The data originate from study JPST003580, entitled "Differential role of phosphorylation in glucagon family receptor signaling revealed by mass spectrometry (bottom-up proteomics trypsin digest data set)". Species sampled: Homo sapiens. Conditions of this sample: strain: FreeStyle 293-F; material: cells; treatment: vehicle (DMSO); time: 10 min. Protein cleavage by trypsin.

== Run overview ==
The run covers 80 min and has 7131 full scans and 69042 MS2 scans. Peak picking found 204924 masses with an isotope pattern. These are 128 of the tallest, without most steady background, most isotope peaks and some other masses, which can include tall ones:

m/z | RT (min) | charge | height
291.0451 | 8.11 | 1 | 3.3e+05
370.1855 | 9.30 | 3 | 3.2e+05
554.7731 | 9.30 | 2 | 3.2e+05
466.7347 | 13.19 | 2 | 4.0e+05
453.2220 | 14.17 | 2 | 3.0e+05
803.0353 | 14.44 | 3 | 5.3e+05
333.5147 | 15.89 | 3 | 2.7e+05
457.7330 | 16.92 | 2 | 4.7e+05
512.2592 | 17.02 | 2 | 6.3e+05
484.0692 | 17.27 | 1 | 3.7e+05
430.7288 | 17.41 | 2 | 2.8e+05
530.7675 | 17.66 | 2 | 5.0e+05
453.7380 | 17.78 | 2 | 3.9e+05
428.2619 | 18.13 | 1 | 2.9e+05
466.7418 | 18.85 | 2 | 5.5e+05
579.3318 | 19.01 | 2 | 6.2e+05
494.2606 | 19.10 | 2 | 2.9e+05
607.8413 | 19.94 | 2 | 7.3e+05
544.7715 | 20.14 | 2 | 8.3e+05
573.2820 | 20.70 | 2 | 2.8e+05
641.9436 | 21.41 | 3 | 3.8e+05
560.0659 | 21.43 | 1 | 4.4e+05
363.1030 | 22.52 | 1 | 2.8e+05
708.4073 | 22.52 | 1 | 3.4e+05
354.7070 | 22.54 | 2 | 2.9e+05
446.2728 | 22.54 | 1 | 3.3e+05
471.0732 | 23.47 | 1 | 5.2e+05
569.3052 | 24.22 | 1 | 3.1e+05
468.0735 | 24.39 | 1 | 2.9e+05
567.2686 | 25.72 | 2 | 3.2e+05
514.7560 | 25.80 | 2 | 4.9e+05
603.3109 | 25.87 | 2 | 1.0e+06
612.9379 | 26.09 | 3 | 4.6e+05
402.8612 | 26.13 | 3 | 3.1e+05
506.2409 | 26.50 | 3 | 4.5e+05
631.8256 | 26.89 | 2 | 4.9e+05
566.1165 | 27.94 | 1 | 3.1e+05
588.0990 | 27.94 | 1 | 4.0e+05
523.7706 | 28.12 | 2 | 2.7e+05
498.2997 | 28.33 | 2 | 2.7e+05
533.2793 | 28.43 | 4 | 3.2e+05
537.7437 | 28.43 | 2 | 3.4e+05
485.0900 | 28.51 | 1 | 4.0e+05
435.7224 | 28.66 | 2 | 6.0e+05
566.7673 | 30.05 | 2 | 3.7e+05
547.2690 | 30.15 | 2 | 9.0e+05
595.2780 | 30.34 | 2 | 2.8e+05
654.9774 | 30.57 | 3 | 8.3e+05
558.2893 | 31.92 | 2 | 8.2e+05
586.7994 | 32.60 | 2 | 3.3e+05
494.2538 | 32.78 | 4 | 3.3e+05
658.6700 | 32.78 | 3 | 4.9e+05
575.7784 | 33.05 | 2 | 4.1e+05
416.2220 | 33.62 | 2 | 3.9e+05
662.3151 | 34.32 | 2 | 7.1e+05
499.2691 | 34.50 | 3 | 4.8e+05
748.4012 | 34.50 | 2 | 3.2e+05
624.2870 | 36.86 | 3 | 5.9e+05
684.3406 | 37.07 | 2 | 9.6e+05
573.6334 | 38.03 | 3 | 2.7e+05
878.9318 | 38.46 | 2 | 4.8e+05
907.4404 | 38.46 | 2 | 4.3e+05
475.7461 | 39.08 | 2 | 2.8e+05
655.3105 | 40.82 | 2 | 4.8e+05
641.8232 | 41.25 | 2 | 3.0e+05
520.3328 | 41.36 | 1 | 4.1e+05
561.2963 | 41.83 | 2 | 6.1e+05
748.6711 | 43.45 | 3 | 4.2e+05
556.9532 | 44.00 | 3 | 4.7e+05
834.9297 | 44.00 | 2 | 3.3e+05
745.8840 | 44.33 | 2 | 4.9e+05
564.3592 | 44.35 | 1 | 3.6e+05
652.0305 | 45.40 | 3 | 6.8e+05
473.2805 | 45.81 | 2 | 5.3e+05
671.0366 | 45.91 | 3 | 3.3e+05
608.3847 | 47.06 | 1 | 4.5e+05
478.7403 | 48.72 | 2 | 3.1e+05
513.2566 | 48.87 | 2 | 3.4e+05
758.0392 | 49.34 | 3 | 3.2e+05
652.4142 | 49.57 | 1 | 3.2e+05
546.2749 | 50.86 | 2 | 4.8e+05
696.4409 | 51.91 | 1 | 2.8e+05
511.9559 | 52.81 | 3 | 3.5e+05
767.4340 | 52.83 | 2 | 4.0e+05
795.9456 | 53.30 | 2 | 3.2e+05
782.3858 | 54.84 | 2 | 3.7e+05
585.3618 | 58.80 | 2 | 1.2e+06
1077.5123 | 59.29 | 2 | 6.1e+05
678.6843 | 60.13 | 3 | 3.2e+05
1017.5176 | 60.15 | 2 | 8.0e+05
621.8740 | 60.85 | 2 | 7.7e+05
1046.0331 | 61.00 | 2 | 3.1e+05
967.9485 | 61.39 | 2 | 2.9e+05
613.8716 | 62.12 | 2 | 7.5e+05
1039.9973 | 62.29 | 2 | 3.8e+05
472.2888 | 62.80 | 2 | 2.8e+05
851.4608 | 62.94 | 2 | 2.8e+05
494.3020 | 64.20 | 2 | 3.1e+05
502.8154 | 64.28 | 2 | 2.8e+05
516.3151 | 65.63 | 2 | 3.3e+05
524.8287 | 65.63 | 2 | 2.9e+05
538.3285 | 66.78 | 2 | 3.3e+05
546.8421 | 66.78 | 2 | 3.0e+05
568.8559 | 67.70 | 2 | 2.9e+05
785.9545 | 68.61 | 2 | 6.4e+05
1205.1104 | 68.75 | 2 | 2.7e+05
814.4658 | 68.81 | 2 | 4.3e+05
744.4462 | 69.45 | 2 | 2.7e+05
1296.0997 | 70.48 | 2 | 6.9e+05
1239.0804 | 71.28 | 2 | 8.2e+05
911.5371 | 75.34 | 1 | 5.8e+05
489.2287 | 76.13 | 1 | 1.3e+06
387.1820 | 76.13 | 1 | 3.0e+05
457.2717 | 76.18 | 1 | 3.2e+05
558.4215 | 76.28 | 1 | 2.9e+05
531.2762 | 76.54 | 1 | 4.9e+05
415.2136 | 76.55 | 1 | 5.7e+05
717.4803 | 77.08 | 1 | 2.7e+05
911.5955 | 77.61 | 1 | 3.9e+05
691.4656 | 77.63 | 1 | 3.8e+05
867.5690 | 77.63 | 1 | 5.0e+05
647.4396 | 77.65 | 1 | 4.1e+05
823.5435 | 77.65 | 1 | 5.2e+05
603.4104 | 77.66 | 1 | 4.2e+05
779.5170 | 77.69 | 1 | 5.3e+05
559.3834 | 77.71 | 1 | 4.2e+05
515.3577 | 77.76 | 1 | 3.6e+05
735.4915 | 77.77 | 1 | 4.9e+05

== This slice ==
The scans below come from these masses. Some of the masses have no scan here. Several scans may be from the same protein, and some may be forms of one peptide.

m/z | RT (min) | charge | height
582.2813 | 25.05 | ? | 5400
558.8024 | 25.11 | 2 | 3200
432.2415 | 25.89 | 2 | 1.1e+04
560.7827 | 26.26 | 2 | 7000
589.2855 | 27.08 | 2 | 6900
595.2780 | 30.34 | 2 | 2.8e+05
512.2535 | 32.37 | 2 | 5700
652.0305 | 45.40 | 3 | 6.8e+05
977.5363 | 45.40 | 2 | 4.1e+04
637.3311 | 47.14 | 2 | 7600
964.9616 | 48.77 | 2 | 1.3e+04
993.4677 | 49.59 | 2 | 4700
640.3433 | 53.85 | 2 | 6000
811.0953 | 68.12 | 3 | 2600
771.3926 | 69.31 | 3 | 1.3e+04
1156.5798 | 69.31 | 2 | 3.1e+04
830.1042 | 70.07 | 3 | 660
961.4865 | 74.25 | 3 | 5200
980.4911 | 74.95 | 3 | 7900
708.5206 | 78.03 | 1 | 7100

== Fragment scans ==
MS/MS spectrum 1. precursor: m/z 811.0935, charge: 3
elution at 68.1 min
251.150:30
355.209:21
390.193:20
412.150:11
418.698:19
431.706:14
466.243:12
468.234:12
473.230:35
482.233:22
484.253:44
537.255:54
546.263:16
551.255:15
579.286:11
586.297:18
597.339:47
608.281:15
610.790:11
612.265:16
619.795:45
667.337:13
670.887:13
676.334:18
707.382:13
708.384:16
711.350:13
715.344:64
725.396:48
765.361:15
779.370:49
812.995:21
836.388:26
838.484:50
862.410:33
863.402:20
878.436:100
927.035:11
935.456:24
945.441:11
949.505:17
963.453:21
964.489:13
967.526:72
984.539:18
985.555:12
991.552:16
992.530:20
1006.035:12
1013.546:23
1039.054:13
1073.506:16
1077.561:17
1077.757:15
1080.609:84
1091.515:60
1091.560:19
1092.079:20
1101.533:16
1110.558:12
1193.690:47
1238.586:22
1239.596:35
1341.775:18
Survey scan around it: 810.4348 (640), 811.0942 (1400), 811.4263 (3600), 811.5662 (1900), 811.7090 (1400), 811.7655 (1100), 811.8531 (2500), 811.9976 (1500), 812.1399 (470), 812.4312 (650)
Peak annotations:
b2 251.150
y3 355.209
b7++ 431.706
y4-H2O 466.243
b8-H2O++ 473.230
b8++ 482.233
y4 484.253
b9-H2O++ 537.255
b9++ 546.263
b5 586.297
y5 597.339
b10-H2O++ 610.790
b10++ 619.795
b11-H2O++ 667.337
y11++ 670.887
b11++ 676.334
y6-H2O 707.382
b6 715.344
y6 725.396
y7 838.484
b7 862.410
b8-H2O 945.441
y8-H2O 949.505
b8 963.453
y8 967.526
b17++ 1039.054
b9-H2O 1073.506
y9 1080.609
b9 1091.515
y10 1193.690
b10 1238.586
Possible sequences:
  HLTYAEFTQFLLEIQLEHAK	0.99

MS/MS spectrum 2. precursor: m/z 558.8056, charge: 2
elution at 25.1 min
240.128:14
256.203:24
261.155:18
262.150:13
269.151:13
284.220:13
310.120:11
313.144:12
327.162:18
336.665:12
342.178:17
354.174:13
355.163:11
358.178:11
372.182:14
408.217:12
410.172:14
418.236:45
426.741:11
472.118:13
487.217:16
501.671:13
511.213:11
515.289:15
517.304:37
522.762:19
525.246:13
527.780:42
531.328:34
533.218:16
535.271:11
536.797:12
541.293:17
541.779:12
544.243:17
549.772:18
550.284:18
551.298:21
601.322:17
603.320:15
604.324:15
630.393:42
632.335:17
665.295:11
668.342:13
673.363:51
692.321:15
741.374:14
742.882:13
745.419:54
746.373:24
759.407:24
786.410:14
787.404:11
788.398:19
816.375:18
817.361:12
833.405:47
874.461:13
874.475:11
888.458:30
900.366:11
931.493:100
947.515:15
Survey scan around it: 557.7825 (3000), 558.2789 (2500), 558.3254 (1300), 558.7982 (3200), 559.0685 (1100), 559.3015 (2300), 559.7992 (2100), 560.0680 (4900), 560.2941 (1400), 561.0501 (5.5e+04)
Peak annotations:
b3-H2O 354.174
b3-NH3 355.163
b3 372.182
y4 418.236
b4 487.217
y5 531.328
p-NH3++ 550.284
y6 630.393
y7 745.419
y8 874.461
y9 931.493
Possible sequences:
  (cam)-KGEDVLGSVR	0.90

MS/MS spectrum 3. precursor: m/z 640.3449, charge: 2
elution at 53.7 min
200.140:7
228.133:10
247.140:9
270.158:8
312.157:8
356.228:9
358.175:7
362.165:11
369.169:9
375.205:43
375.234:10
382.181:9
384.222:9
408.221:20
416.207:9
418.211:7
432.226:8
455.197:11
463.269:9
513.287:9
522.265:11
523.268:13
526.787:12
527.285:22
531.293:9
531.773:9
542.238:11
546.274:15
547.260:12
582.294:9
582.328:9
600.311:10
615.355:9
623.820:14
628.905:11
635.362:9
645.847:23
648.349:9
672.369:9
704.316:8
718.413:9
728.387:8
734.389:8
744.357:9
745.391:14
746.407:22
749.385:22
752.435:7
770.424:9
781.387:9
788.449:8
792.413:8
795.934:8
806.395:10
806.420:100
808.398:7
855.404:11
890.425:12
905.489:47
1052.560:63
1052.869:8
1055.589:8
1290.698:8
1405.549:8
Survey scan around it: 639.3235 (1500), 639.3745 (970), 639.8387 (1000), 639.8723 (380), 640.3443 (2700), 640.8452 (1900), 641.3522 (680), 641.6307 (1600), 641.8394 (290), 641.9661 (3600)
Peak annotations:
a2 200.140
b2 228.133
b3-NH3 358.175
b3 375.205
y3 408.221
internal-FVGN 418.211
b5-H2O 513.287
y4 522.265
y9++ 526.787
b5 531.293
y5 635.362
y6 749.385
y7 806.420
y8 905.489
y9 1052.560
Possible sequences:
  NLFVGNLNFNK	0.99

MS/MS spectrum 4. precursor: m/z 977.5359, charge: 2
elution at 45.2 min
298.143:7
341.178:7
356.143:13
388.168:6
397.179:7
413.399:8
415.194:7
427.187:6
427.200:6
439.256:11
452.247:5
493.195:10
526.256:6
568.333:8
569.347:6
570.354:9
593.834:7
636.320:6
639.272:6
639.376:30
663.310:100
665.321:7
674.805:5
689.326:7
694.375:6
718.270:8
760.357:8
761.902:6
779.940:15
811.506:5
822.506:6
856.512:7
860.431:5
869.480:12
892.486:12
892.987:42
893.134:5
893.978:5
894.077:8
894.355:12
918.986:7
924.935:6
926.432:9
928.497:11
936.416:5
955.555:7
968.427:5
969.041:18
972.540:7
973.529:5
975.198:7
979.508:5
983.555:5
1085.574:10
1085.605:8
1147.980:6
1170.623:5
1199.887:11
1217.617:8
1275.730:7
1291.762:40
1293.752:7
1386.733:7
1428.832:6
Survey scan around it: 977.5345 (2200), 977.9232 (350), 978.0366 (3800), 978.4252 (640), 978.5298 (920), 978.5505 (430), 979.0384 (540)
Peak annotations:
internal-APE 298.143
y3-NH3 341.178
internal-APEE 427.187
b5 526.256
b11++ 593.834
y6 639.376
b6 663.310
internal-PEEHPV 689.326
b7 760.357
y8 869.480
y16++ 892.486
y17-H2O++ 918.986
p-NH3++ 969.041
b10 1085.605
y12 1291.762
b13 1386.733
y13 1428.832
Possible sequences:
  VAPEEHPVLLTEAPLNPK	0.90

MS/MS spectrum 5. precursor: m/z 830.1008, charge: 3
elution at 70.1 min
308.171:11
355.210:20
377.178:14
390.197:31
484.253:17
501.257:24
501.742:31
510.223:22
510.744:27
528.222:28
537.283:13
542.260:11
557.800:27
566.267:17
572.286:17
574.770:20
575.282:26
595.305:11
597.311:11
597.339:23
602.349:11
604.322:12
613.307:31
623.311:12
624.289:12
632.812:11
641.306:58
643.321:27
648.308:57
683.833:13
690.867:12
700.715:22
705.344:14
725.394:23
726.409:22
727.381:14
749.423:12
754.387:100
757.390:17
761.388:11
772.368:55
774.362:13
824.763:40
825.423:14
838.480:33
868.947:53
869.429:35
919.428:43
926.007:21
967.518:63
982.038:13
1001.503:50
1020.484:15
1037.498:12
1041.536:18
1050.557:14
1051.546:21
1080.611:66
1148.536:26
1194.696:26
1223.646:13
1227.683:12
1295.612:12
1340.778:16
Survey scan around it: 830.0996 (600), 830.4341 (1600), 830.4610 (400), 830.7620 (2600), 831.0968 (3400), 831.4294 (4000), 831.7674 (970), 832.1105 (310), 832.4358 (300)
Compared with scan 1, this peptide measures about 57.02 Da heavier. Recurring here: that scan's y3, y4, y5, y6, y7, y8 and y9. Moved by the same mass: scan 1's b2 to 308.171, b5 to 643.321, b6 to 772.368, b7 to 919.428, b8 to 1020.484.
Peak annotations:
b2 308.171
y3 355.210
y4 484.253
b8-H2O++ 501.742
b8++ 510.744
b9-NH3++ 566.267
b4 572.286
b9++ 574.770
y5 597.339
b5 643.321
b10++ 648.308
y6 725.394
y12-NH3++ 726.409
b12++ 761.388
b6 772.368
y7 838.480
b7 919.428
y8 967.518
b8 1020.484
y9 1080.611
b9 1148.536
b10 1295.612
y11 1340.778
Possible sequences:
  H(cam)LTYAEFTQFLLEIQLEHAK	0.55
  (cam)-HLTYAEFTQFLLEIQLEHAK	0.10
  none of these	0.35
The fragments leave the site open.

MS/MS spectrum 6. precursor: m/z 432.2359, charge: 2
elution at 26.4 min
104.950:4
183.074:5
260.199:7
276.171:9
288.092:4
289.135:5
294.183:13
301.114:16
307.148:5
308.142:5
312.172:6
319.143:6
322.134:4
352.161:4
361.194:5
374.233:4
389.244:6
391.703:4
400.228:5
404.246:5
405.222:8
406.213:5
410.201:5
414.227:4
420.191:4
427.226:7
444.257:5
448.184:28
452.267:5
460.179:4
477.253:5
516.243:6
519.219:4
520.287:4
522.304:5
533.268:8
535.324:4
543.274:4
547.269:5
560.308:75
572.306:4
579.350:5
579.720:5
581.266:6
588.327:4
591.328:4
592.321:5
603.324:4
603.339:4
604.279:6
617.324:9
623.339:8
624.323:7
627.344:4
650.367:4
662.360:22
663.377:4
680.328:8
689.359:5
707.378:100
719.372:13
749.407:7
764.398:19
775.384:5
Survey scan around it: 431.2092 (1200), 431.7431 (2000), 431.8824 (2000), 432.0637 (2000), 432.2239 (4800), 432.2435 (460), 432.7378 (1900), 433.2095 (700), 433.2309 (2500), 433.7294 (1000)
Peak annotations:
y2 260.199
a2 276.171
internal-FGN 319.143
b3 361.194
y3 389.244
internal-FGNE 448.184
y5 560.308
b5 604.279
y6 707.378
Possible sequences:
  (cam)-VFGNEIK	0.25
  none of these	0.75

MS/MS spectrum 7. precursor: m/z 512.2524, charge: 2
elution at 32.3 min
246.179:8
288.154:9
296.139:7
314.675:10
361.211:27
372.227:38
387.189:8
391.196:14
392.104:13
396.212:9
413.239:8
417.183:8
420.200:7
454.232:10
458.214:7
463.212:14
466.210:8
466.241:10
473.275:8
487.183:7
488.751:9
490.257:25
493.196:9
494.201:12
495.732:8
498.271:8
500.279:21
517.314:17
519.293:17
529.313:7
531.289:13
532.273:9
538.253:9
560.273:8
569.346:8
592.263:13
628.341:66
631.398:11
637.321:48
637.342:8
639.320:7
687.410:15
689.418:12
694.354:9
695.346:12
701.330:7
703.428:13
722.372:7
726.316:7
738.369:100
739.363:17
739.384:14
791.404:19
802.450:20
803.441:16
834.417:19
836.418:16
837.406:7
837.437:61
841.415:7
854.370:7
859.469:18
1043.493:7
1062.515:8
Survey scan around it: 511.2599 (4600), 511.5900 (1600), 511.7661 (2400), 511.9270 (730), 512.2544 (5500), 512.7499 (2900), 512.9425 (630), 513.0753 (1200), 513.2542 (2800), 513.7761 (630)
Peak annotations:
y2 246.179
y3 361.211
b4 387.189
y4 490.257
internal-TFED 493.196
y5 637.321
y6 738.369
y7 837.437
Possible sequences:
  GEVTFEDVK	0.99

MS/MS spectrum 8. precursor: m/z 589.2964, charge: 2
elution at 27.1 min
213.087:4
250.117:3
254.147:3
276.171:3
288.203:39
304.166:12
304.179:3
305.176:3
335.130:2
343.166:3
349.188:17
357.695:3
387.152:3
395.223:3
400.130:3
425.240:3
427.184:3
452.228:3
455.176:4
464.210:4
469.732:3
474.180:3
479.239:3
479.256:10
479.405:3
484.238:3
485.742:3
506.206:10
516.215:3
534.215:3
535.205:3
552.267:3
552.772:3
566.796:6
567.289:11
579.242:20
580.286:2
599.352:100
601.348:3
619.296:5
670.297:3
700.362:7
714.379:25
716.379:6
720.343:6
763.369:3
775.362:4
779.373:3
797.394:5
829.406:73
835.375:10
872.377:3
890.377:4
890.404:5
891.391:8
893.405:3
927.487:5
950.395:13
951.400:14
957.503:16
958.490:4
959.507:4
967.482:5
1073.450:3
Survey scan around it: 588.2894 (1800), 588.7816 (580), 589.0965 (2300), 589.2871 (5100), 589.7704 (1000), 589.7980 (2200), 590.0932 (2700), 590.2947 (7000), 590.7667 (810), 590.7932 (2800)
Peak annotations:
internal-DP 213.087
y2 288.203
b2 349.188
y6++ 357.695
internal-PVDL 425.240
internal-DDPV 427.184
b3 464.210
y8++ 479.256
b4 579.242
p-H2O++ 580.286
y5 599.352
y6 714.379
b6 775.362
y7 829.406
b7-H2O 872.377
y8 957.503
Possible sequences:
  (cam)-YKDDPVDLR	0.70
  none of these	0.30

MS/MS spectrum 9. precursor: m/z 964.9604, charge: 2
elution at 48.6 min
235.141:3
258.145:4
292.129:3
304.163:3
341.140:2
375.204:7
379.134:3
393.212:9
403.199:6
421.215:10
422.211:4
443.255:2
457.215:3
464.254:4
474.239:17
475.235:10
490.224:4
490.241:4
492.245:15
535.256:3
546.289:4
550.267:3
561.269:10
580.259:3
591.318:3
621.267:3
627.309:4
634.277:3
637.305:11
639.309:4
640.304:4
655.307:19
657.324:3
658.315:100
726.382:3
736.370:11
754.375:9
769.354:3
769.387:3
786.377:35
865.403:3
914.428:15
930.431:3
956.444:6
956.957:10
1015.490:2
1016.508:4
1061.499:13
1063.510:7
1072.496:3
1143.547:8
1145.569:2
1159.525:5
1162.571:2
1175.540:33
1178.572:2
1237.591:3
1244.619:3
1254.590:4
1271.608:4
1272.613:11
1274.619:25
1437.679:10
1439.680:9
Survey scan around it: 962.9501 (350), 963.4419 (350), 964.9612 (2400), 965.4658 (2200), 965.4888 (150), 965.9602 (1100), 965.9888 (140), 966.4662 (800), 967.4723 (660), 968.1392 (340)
Peak annotations:
b3 258.145
internal-GYA 292.129
y2 304.163
y3 375.204
a4 393.212
b4-H2O 403.199
b4 421.215
b5-H2O 474.239
y4 490.224
b5 492.245
y5 561.269
a6 627.309
b6-H2O 637.305
y6-H2O 640.304
b6 655.307
y6 658.315
a7 726.382
b7-H2O 736.370
b7 754.375
y7-NH3 769.354
y7 786.377
y8 914.428
p-NH3++ 956.444
b9 1015.490
y9 1061.499
b10 1143.547
y10 1175.540
b11-NH3 1254.590
b11 1271.608
y11 1274.619
y12 1437.679
b13 1439.680
Possible sequences:
  SLGYAYVNFQQPADAER	0.99

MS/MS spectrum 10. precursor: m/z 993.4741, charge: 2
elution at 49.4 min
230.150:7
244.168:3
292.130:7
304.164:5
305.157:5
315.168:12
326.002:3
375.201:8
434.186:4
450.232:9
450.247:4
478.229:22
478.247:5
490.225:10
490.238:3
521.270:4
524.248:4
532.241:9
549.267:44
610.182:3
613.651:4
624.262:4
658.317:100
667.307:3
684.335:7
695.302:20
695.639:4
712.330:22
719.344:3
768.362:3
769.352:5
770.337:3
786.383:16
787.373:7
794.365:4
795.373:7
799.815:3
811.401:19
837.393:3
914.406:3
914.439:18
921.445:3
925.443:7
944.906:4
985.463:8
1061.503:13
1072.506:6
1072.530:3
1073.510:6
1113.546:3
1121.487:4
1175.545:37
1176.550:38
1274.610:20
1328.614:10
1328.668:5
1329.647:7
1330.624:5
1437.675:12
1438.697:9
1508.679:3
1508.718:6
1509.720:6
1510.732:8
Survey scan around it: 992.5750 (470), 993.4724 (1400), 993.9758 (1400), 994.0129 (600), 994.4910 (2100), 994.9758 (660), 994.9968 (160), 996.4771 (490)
Compared with scan 9, the neutral mass is about 57.03 Da heavier. Shared peaks include that scan's y4, y6, y7, y8, y9, y10, y11 and y12. Moved by the same mass: that scan's b3 to 315.168, b5 to 549.267, b6 to 712.330, b7 to 811.401, b9 to 1072.506.
Peak annotations:
a2 230.150
internal-GYA 292.130
y2 304.164
b3 315.168
y3 375.201
a4 450.232
b4 478.229
y4 490.225
a5 521.270
internal-YVNF 524.248
b5 549.267
y6 658.317
a6 684.335
b6 712.330
y12++ 719.344
y7-H2O 768.362
y7-NH3 769.352
y7 786.383
b7 811.401
y8 914.439
y16++ 921.445
b8 925.443
y9 1061.503
b9 1072.506
b9 isotope 1073.510
y10 1175.545
y10 isotope 1176.550
y11 1274.610
b11 1328.614
y12 1437.675
y13 1508.718
y13 isotope 1509.720
y13 2nd isotope 1510.732
Possible sequences:
  (cam)-SLGYAYVNFQQPADAER	0.90

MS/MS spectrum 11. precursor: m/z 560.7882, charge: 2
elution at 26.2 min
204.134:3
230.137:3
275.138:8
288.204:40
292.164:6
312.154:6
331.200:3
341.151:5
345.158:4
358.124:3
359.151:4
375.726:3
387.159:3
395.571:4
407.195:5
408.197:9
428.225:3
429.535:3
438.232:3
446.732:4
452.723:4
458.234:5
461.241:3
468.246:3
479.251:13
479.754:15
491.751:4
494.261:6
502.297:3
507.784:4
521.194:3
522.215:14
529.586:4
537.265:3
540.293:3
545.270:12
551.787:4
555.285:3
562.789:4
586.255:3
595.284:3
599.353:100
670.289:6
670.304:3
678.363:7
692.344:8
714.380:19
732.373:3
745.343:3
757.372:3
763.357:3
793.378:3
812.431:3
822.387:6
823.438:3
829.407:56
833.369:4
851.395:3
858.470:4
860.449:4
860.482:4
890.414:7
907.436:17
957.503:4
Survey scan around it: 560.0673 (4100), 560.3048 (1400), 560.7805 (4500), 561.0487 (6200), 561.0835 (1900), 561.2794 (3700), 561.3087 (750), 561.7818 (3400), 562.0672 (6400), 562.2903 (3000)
Peak annotations:
b2-NH3 275.138
y2 288.204
b2 292.164
internal-DPV 312.154
b3 407.195
y8++ 479.251
y8++ isotope 479.754
y4 502.297
b4 522.215
p-H2O++ 551.787
y5 599.353
y6 714.380
y7 829.407
b7 833.369
y8 957.503
Possible sequences:
  YKDDPVDLR	0.99

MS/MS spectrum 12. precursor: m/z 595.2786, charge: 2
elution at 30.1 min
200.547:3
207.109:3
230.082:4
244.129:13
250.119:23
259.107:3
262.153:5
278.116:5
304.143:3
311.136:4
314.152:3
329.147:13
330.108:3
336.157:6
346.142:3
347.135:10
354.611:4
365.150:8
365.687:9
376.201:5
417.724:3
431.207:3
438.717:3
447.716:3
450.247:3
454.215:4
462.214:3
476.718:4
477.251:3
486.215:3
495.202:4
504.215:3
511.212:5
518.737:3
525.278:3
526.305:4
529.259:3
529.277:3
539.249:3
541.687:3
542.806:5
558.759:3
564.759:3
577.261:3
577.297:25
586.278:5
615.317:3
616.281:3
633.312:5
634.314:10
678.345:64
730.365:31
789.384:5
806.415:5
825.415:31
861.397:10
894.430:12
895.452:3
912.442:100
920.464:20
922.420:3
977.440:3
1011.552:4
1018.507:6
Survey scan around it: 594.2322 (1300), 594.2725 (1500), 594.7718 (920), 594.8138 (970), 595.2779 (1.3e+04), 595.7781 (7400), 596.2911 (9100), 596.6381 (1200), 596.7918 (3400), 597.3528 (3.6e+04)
Peak annotations:
a2 250.119
b2 278.116
internal-SFT 336.157
b3-H2O 347.135
b3 365.150
y8-H2O++ 447.716
y9-H2O++ 529.259
y5 577.297
p-H2O++ 586.278
y6 678.345
y7 825.415
y8-H2O 894.430
y8 912.442
Possible sequences:
  (cam)-GYSFTTTAER	0.35
  none of these	0.65

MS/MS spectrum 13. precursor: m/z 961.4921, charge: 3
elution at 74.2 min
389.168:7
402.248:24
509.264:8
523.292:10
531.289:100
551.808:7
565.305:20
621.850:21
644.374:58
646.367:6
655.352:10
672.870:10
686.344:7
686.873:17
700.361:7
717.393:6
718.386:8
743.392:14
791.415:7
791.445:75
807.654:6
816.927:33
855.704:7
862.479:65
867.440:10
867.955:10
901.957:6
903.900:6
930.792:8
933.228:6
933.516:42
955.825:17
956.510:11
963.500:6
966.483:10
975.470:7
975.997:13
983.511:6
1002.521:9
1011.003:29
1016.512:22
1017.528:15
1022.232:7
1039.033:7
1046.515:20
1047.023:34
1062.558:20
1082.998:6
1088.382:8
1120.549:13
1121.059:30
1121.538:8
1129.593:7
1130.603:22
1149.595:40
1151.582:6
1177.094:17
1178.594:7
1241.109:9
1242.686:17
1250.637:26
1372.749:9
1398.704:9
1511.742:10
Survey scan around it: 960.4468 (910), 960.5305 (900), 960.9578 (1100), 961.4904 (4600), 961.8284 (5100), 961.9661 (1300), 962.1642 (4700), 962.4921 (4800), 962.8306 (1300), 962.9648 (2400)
Peak annotations:
internal-TSEA 389.168
y3 402.248
y4 531.289
b10++ 565.305
b11++ 621.850
y5 644.374
b6 655.352
b13++ 743.392
y6 791.445
b14++ 816.927
y7 862.479
b15++ 867.440
b16-H2O++ 901.957
y8 933.516
p-NH3+++ 955.825
b17-H2O++ 966.483
b17++ 975.470
y17++ 983.511
b18++ 1011.003
b9 1016.512
b19++ 1046.515
b19++ isotope 1047.023
y9 1062.558
b10 1129.593
y10 1149.595
y20++ 1178.594
b22++ 1241.109
b11 1242.686
y11 1250.637
y13 1511.742
Possible sequences:
  DRVGVQDFVLLENFTSEAAFIENLR	0.99

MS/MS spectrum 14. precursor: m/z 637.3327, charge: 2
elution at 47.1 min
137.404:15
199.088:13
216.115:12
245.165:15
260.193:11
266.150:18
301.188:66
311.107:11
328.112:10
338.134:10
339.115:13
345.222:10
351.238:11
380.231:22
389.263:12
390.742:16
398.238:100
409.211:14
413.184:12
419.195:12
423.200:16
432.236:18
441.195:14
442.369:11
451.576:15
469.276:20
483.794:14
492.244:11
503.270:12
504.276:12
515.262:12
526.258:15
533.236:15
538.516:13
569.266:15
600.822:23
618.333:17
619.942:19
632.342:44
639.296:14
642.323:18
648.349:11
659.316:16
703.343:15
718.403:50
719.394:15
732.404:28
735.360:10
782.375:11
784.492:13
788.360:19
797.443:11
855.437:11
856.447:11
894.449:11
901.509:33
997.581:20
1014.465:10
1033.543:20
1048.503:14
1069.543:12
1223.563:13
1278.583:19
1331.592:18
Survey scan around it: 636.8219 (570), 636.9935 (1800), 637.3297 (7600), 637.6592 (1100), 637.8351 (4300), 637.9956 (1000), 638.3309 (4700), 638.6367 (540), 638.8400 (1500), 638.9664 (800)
Peak annotations:
a1 216.115
internal-APP 266.150
y3 301.188
y4-H2O 380.231
y4 398.238
y5 469.276
y6 632.342
b5 642.323
y9 901.509
Possible sequences:
  (cam)-WEGLVYAPPGK	0.75
  none of these	0.25

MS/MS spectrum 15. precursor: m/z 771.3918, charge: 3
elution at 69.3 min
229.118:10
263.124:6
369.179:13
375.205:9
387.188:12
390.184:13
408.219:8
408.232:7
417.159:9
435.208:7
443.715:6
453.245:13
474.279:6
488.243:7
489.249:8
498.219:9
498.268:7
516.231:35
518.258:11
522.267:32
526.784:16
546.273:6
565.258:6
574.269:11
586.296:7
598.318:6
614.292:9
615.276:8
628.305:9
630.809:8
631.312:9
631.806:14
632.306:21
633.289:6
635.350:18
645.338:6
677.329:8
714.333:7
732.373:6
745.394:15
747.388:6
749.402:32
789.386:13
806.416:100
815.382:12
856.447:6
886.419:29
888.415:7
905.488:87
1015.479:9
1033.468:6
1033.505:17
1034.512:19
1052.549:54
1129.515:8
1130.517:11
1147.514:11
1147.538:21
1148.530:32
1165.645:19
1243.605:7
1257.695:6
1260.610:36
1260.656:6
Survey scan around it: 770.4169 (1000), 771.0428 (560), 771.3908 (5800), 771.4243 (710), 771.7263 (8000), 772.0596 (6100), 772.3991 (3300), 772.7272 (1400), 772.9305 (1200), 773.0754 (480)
Relative to scan 3, this peptide measures about 1032.48 Da heavier. Shared peaks include scan 3's y3, y4, y5, y6, y7, y8, y9 and y9++. Moved by the same mass: that scan's b2 to 1260.610 (b12 here).
Peak annotations:
b2 229.118
b4-H2O 369.179
y6++ 375.205
b4 387.188
y3 408.219
internal-EGTE 417.159
y8++ 453.245
internal-NLNF 489.249
b5-H2O 498.219
b5 516.231
y9-NH3++ 518.258
y4 522.267
y9++ 526.784
internal-PTTAFN 632.306
y5 635.350
b7 714.333
y6-NH3 732.373
y6 749.402
y7-NH3 789.386
y7 806.416
b8 815.382
b9 886.419
y8 905.488
b10-H2O 1015.479
b10 1033.468
y19-H2O++ 1033.505
y9 1052.549
b11-H2O 1129.515
b11-NH3 1130.517
b11 1147.538
y10 1165.645
b12-NH3 1243.605
b12 1260.610
Possible sequences:
  VEGTEPTTAFNLFVGNLNFNK	0.99

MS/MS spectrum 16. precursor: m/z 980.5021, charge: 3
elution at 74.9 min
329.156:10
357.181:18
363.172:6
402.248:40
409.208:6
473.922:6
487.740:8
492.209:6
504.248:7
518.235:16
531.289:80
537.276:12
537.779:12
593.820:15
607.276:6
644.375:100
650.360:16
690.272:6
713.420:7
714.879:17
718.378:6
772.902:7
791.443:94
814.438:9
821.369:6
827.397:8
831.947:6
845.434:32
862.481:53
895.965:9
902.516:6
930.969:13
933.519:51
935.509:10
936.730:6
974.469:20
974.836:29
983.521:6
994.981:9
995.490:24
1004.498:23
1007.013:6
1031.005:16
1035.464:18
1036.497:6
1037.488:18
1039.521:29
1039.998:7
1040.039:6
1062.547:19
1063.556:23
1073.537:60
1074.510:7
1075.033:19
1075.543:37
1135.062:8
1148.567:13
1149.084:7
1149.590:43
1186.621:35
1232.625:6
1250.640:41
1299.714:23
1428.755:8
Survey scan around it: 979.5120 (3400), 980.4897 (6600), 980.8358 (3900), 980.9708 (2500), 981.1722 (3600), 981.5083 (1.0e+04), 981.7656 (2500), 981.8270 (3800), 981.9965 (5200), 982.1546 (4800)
Peak annotations:
b2 329.156
internal-LEN 357.181
y3 402.248
b8++ 487.740
internal-ENFT 492.209
internal-LENF 504.248
y4 531.289
b9++ 537.276
b9++ isotope 537.779
b10++ 593.820
y5 644.375
b11++ 650.360
b12++ 714.879
y6 791.443
b7 827.397
b14++ 845.434
y7 862.481
b15++ 895.965
b16-NH3++ 930.969
y8 933.519
b8 974.469
p-NH3+++ 974.836
y17++ 983.521
b17-H2O++ 994.981
b17-NH3++ 995.490
b18-NH3++ 1031.005
b18++ 1039.521
y9 1062.547
y9 isotope 1063.556
b9 1073.537
b19++ 1075.033
b19++ isotope 1075.543
b20++ 1148.567
y10 1149.590
b10 1186.621
y11-H2O 1232.625
y11 1250.640
b11 1299.714
b12 1428.755
Possible sequences:
  D(cam)RVGVQDFVLLENFTSEAAFIENLR	0.25
  DRVGVQD(cam)FVLLENFTSEAAFIENLR	0.10
  (cam)-DRVGVQDFVLLENFTSEAAFIENLR	0.05
  none of these	0.60
The fragments leave the site open.

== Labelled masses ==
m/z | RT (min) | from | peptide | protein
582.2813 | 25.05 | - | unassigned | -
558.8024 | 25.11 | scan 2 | (cam)-KGEDVLGSVR | MARS1
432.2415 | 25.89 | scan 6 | (cam)-VFGNEIK (only a guess) | NCL, if the peptide is right
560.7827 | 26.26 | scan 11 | YKDDPVDLR | THRAP3
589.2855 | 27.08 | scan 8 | (cam)-YKDDPVDLR (uncertain) | THRAP3, if the peptide is right
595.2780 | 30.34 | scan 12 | (cam)-GYSFTTTAER (only a guess) | ACTB (or a close relative), if the peptide is right
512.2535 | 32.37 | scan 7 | GEVTFEDVK | SLC25A13
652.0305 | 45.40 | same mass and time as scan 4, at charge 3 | VAPEEHPVLLTEAPLNPK | ACTB (or a close relative)
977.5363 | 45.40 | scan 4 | VAPEEHPVLLTEAPLNPK | ACTB (or a close relative)
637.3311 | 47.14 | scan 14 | (cam)-WEGLVYAPPGK (uncertain) | THRAP3, if the peptide is right
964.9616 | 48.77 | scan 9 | SLGYAYVNFQQPADAER | PABPC1 (or a close relative)
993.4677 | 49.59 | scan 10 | (cam)-SLGYAYVNFQQPADAER | PABPC1 (or a close relative)
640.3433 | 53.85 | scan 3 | NLFVGNLNFNK | NCL
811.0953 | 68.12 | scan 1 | HLTYAEFTQFLLEIQLEHAK | SLC25A13
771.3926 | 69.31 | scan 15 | VEGTEPTTAFNLFVGNLNFNK | NCL
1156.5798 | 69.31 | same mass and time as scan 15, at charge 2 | VEGTEPTTAFNLFVGNLNFNK | NCL
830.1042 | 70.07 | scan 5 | H(cam)LTYAEFTQFLLEIQLEHAK (uncertain) | SLC25A13, if the peptide is right
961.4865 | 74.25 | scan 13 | DRVGVQDFVLLENFTSEAAFIENLR | MYO1C
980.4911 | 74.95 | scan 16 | D(cam)RVGVQDFVLLENFTSEAAFIENLR (only a guess) | MYO1C, if the peptide is right
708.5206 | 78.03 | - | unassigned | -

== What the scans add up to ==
- Scans 1 and 7: 2 peptides of Electrogenic aspartate/glutamate antiporter SLC25A13, mitochondrial (SLC25A13, Q9UJS0). These scans cover residues 105-113 and 145-164 of its 675 residues. Scan 5 may belong here too.
- Scans 3 and 15: 2 peptides of Nucleolin (NCL, P19338). These scans cover residues 298-318 of its 710 residues. Scan 6 may belong here too.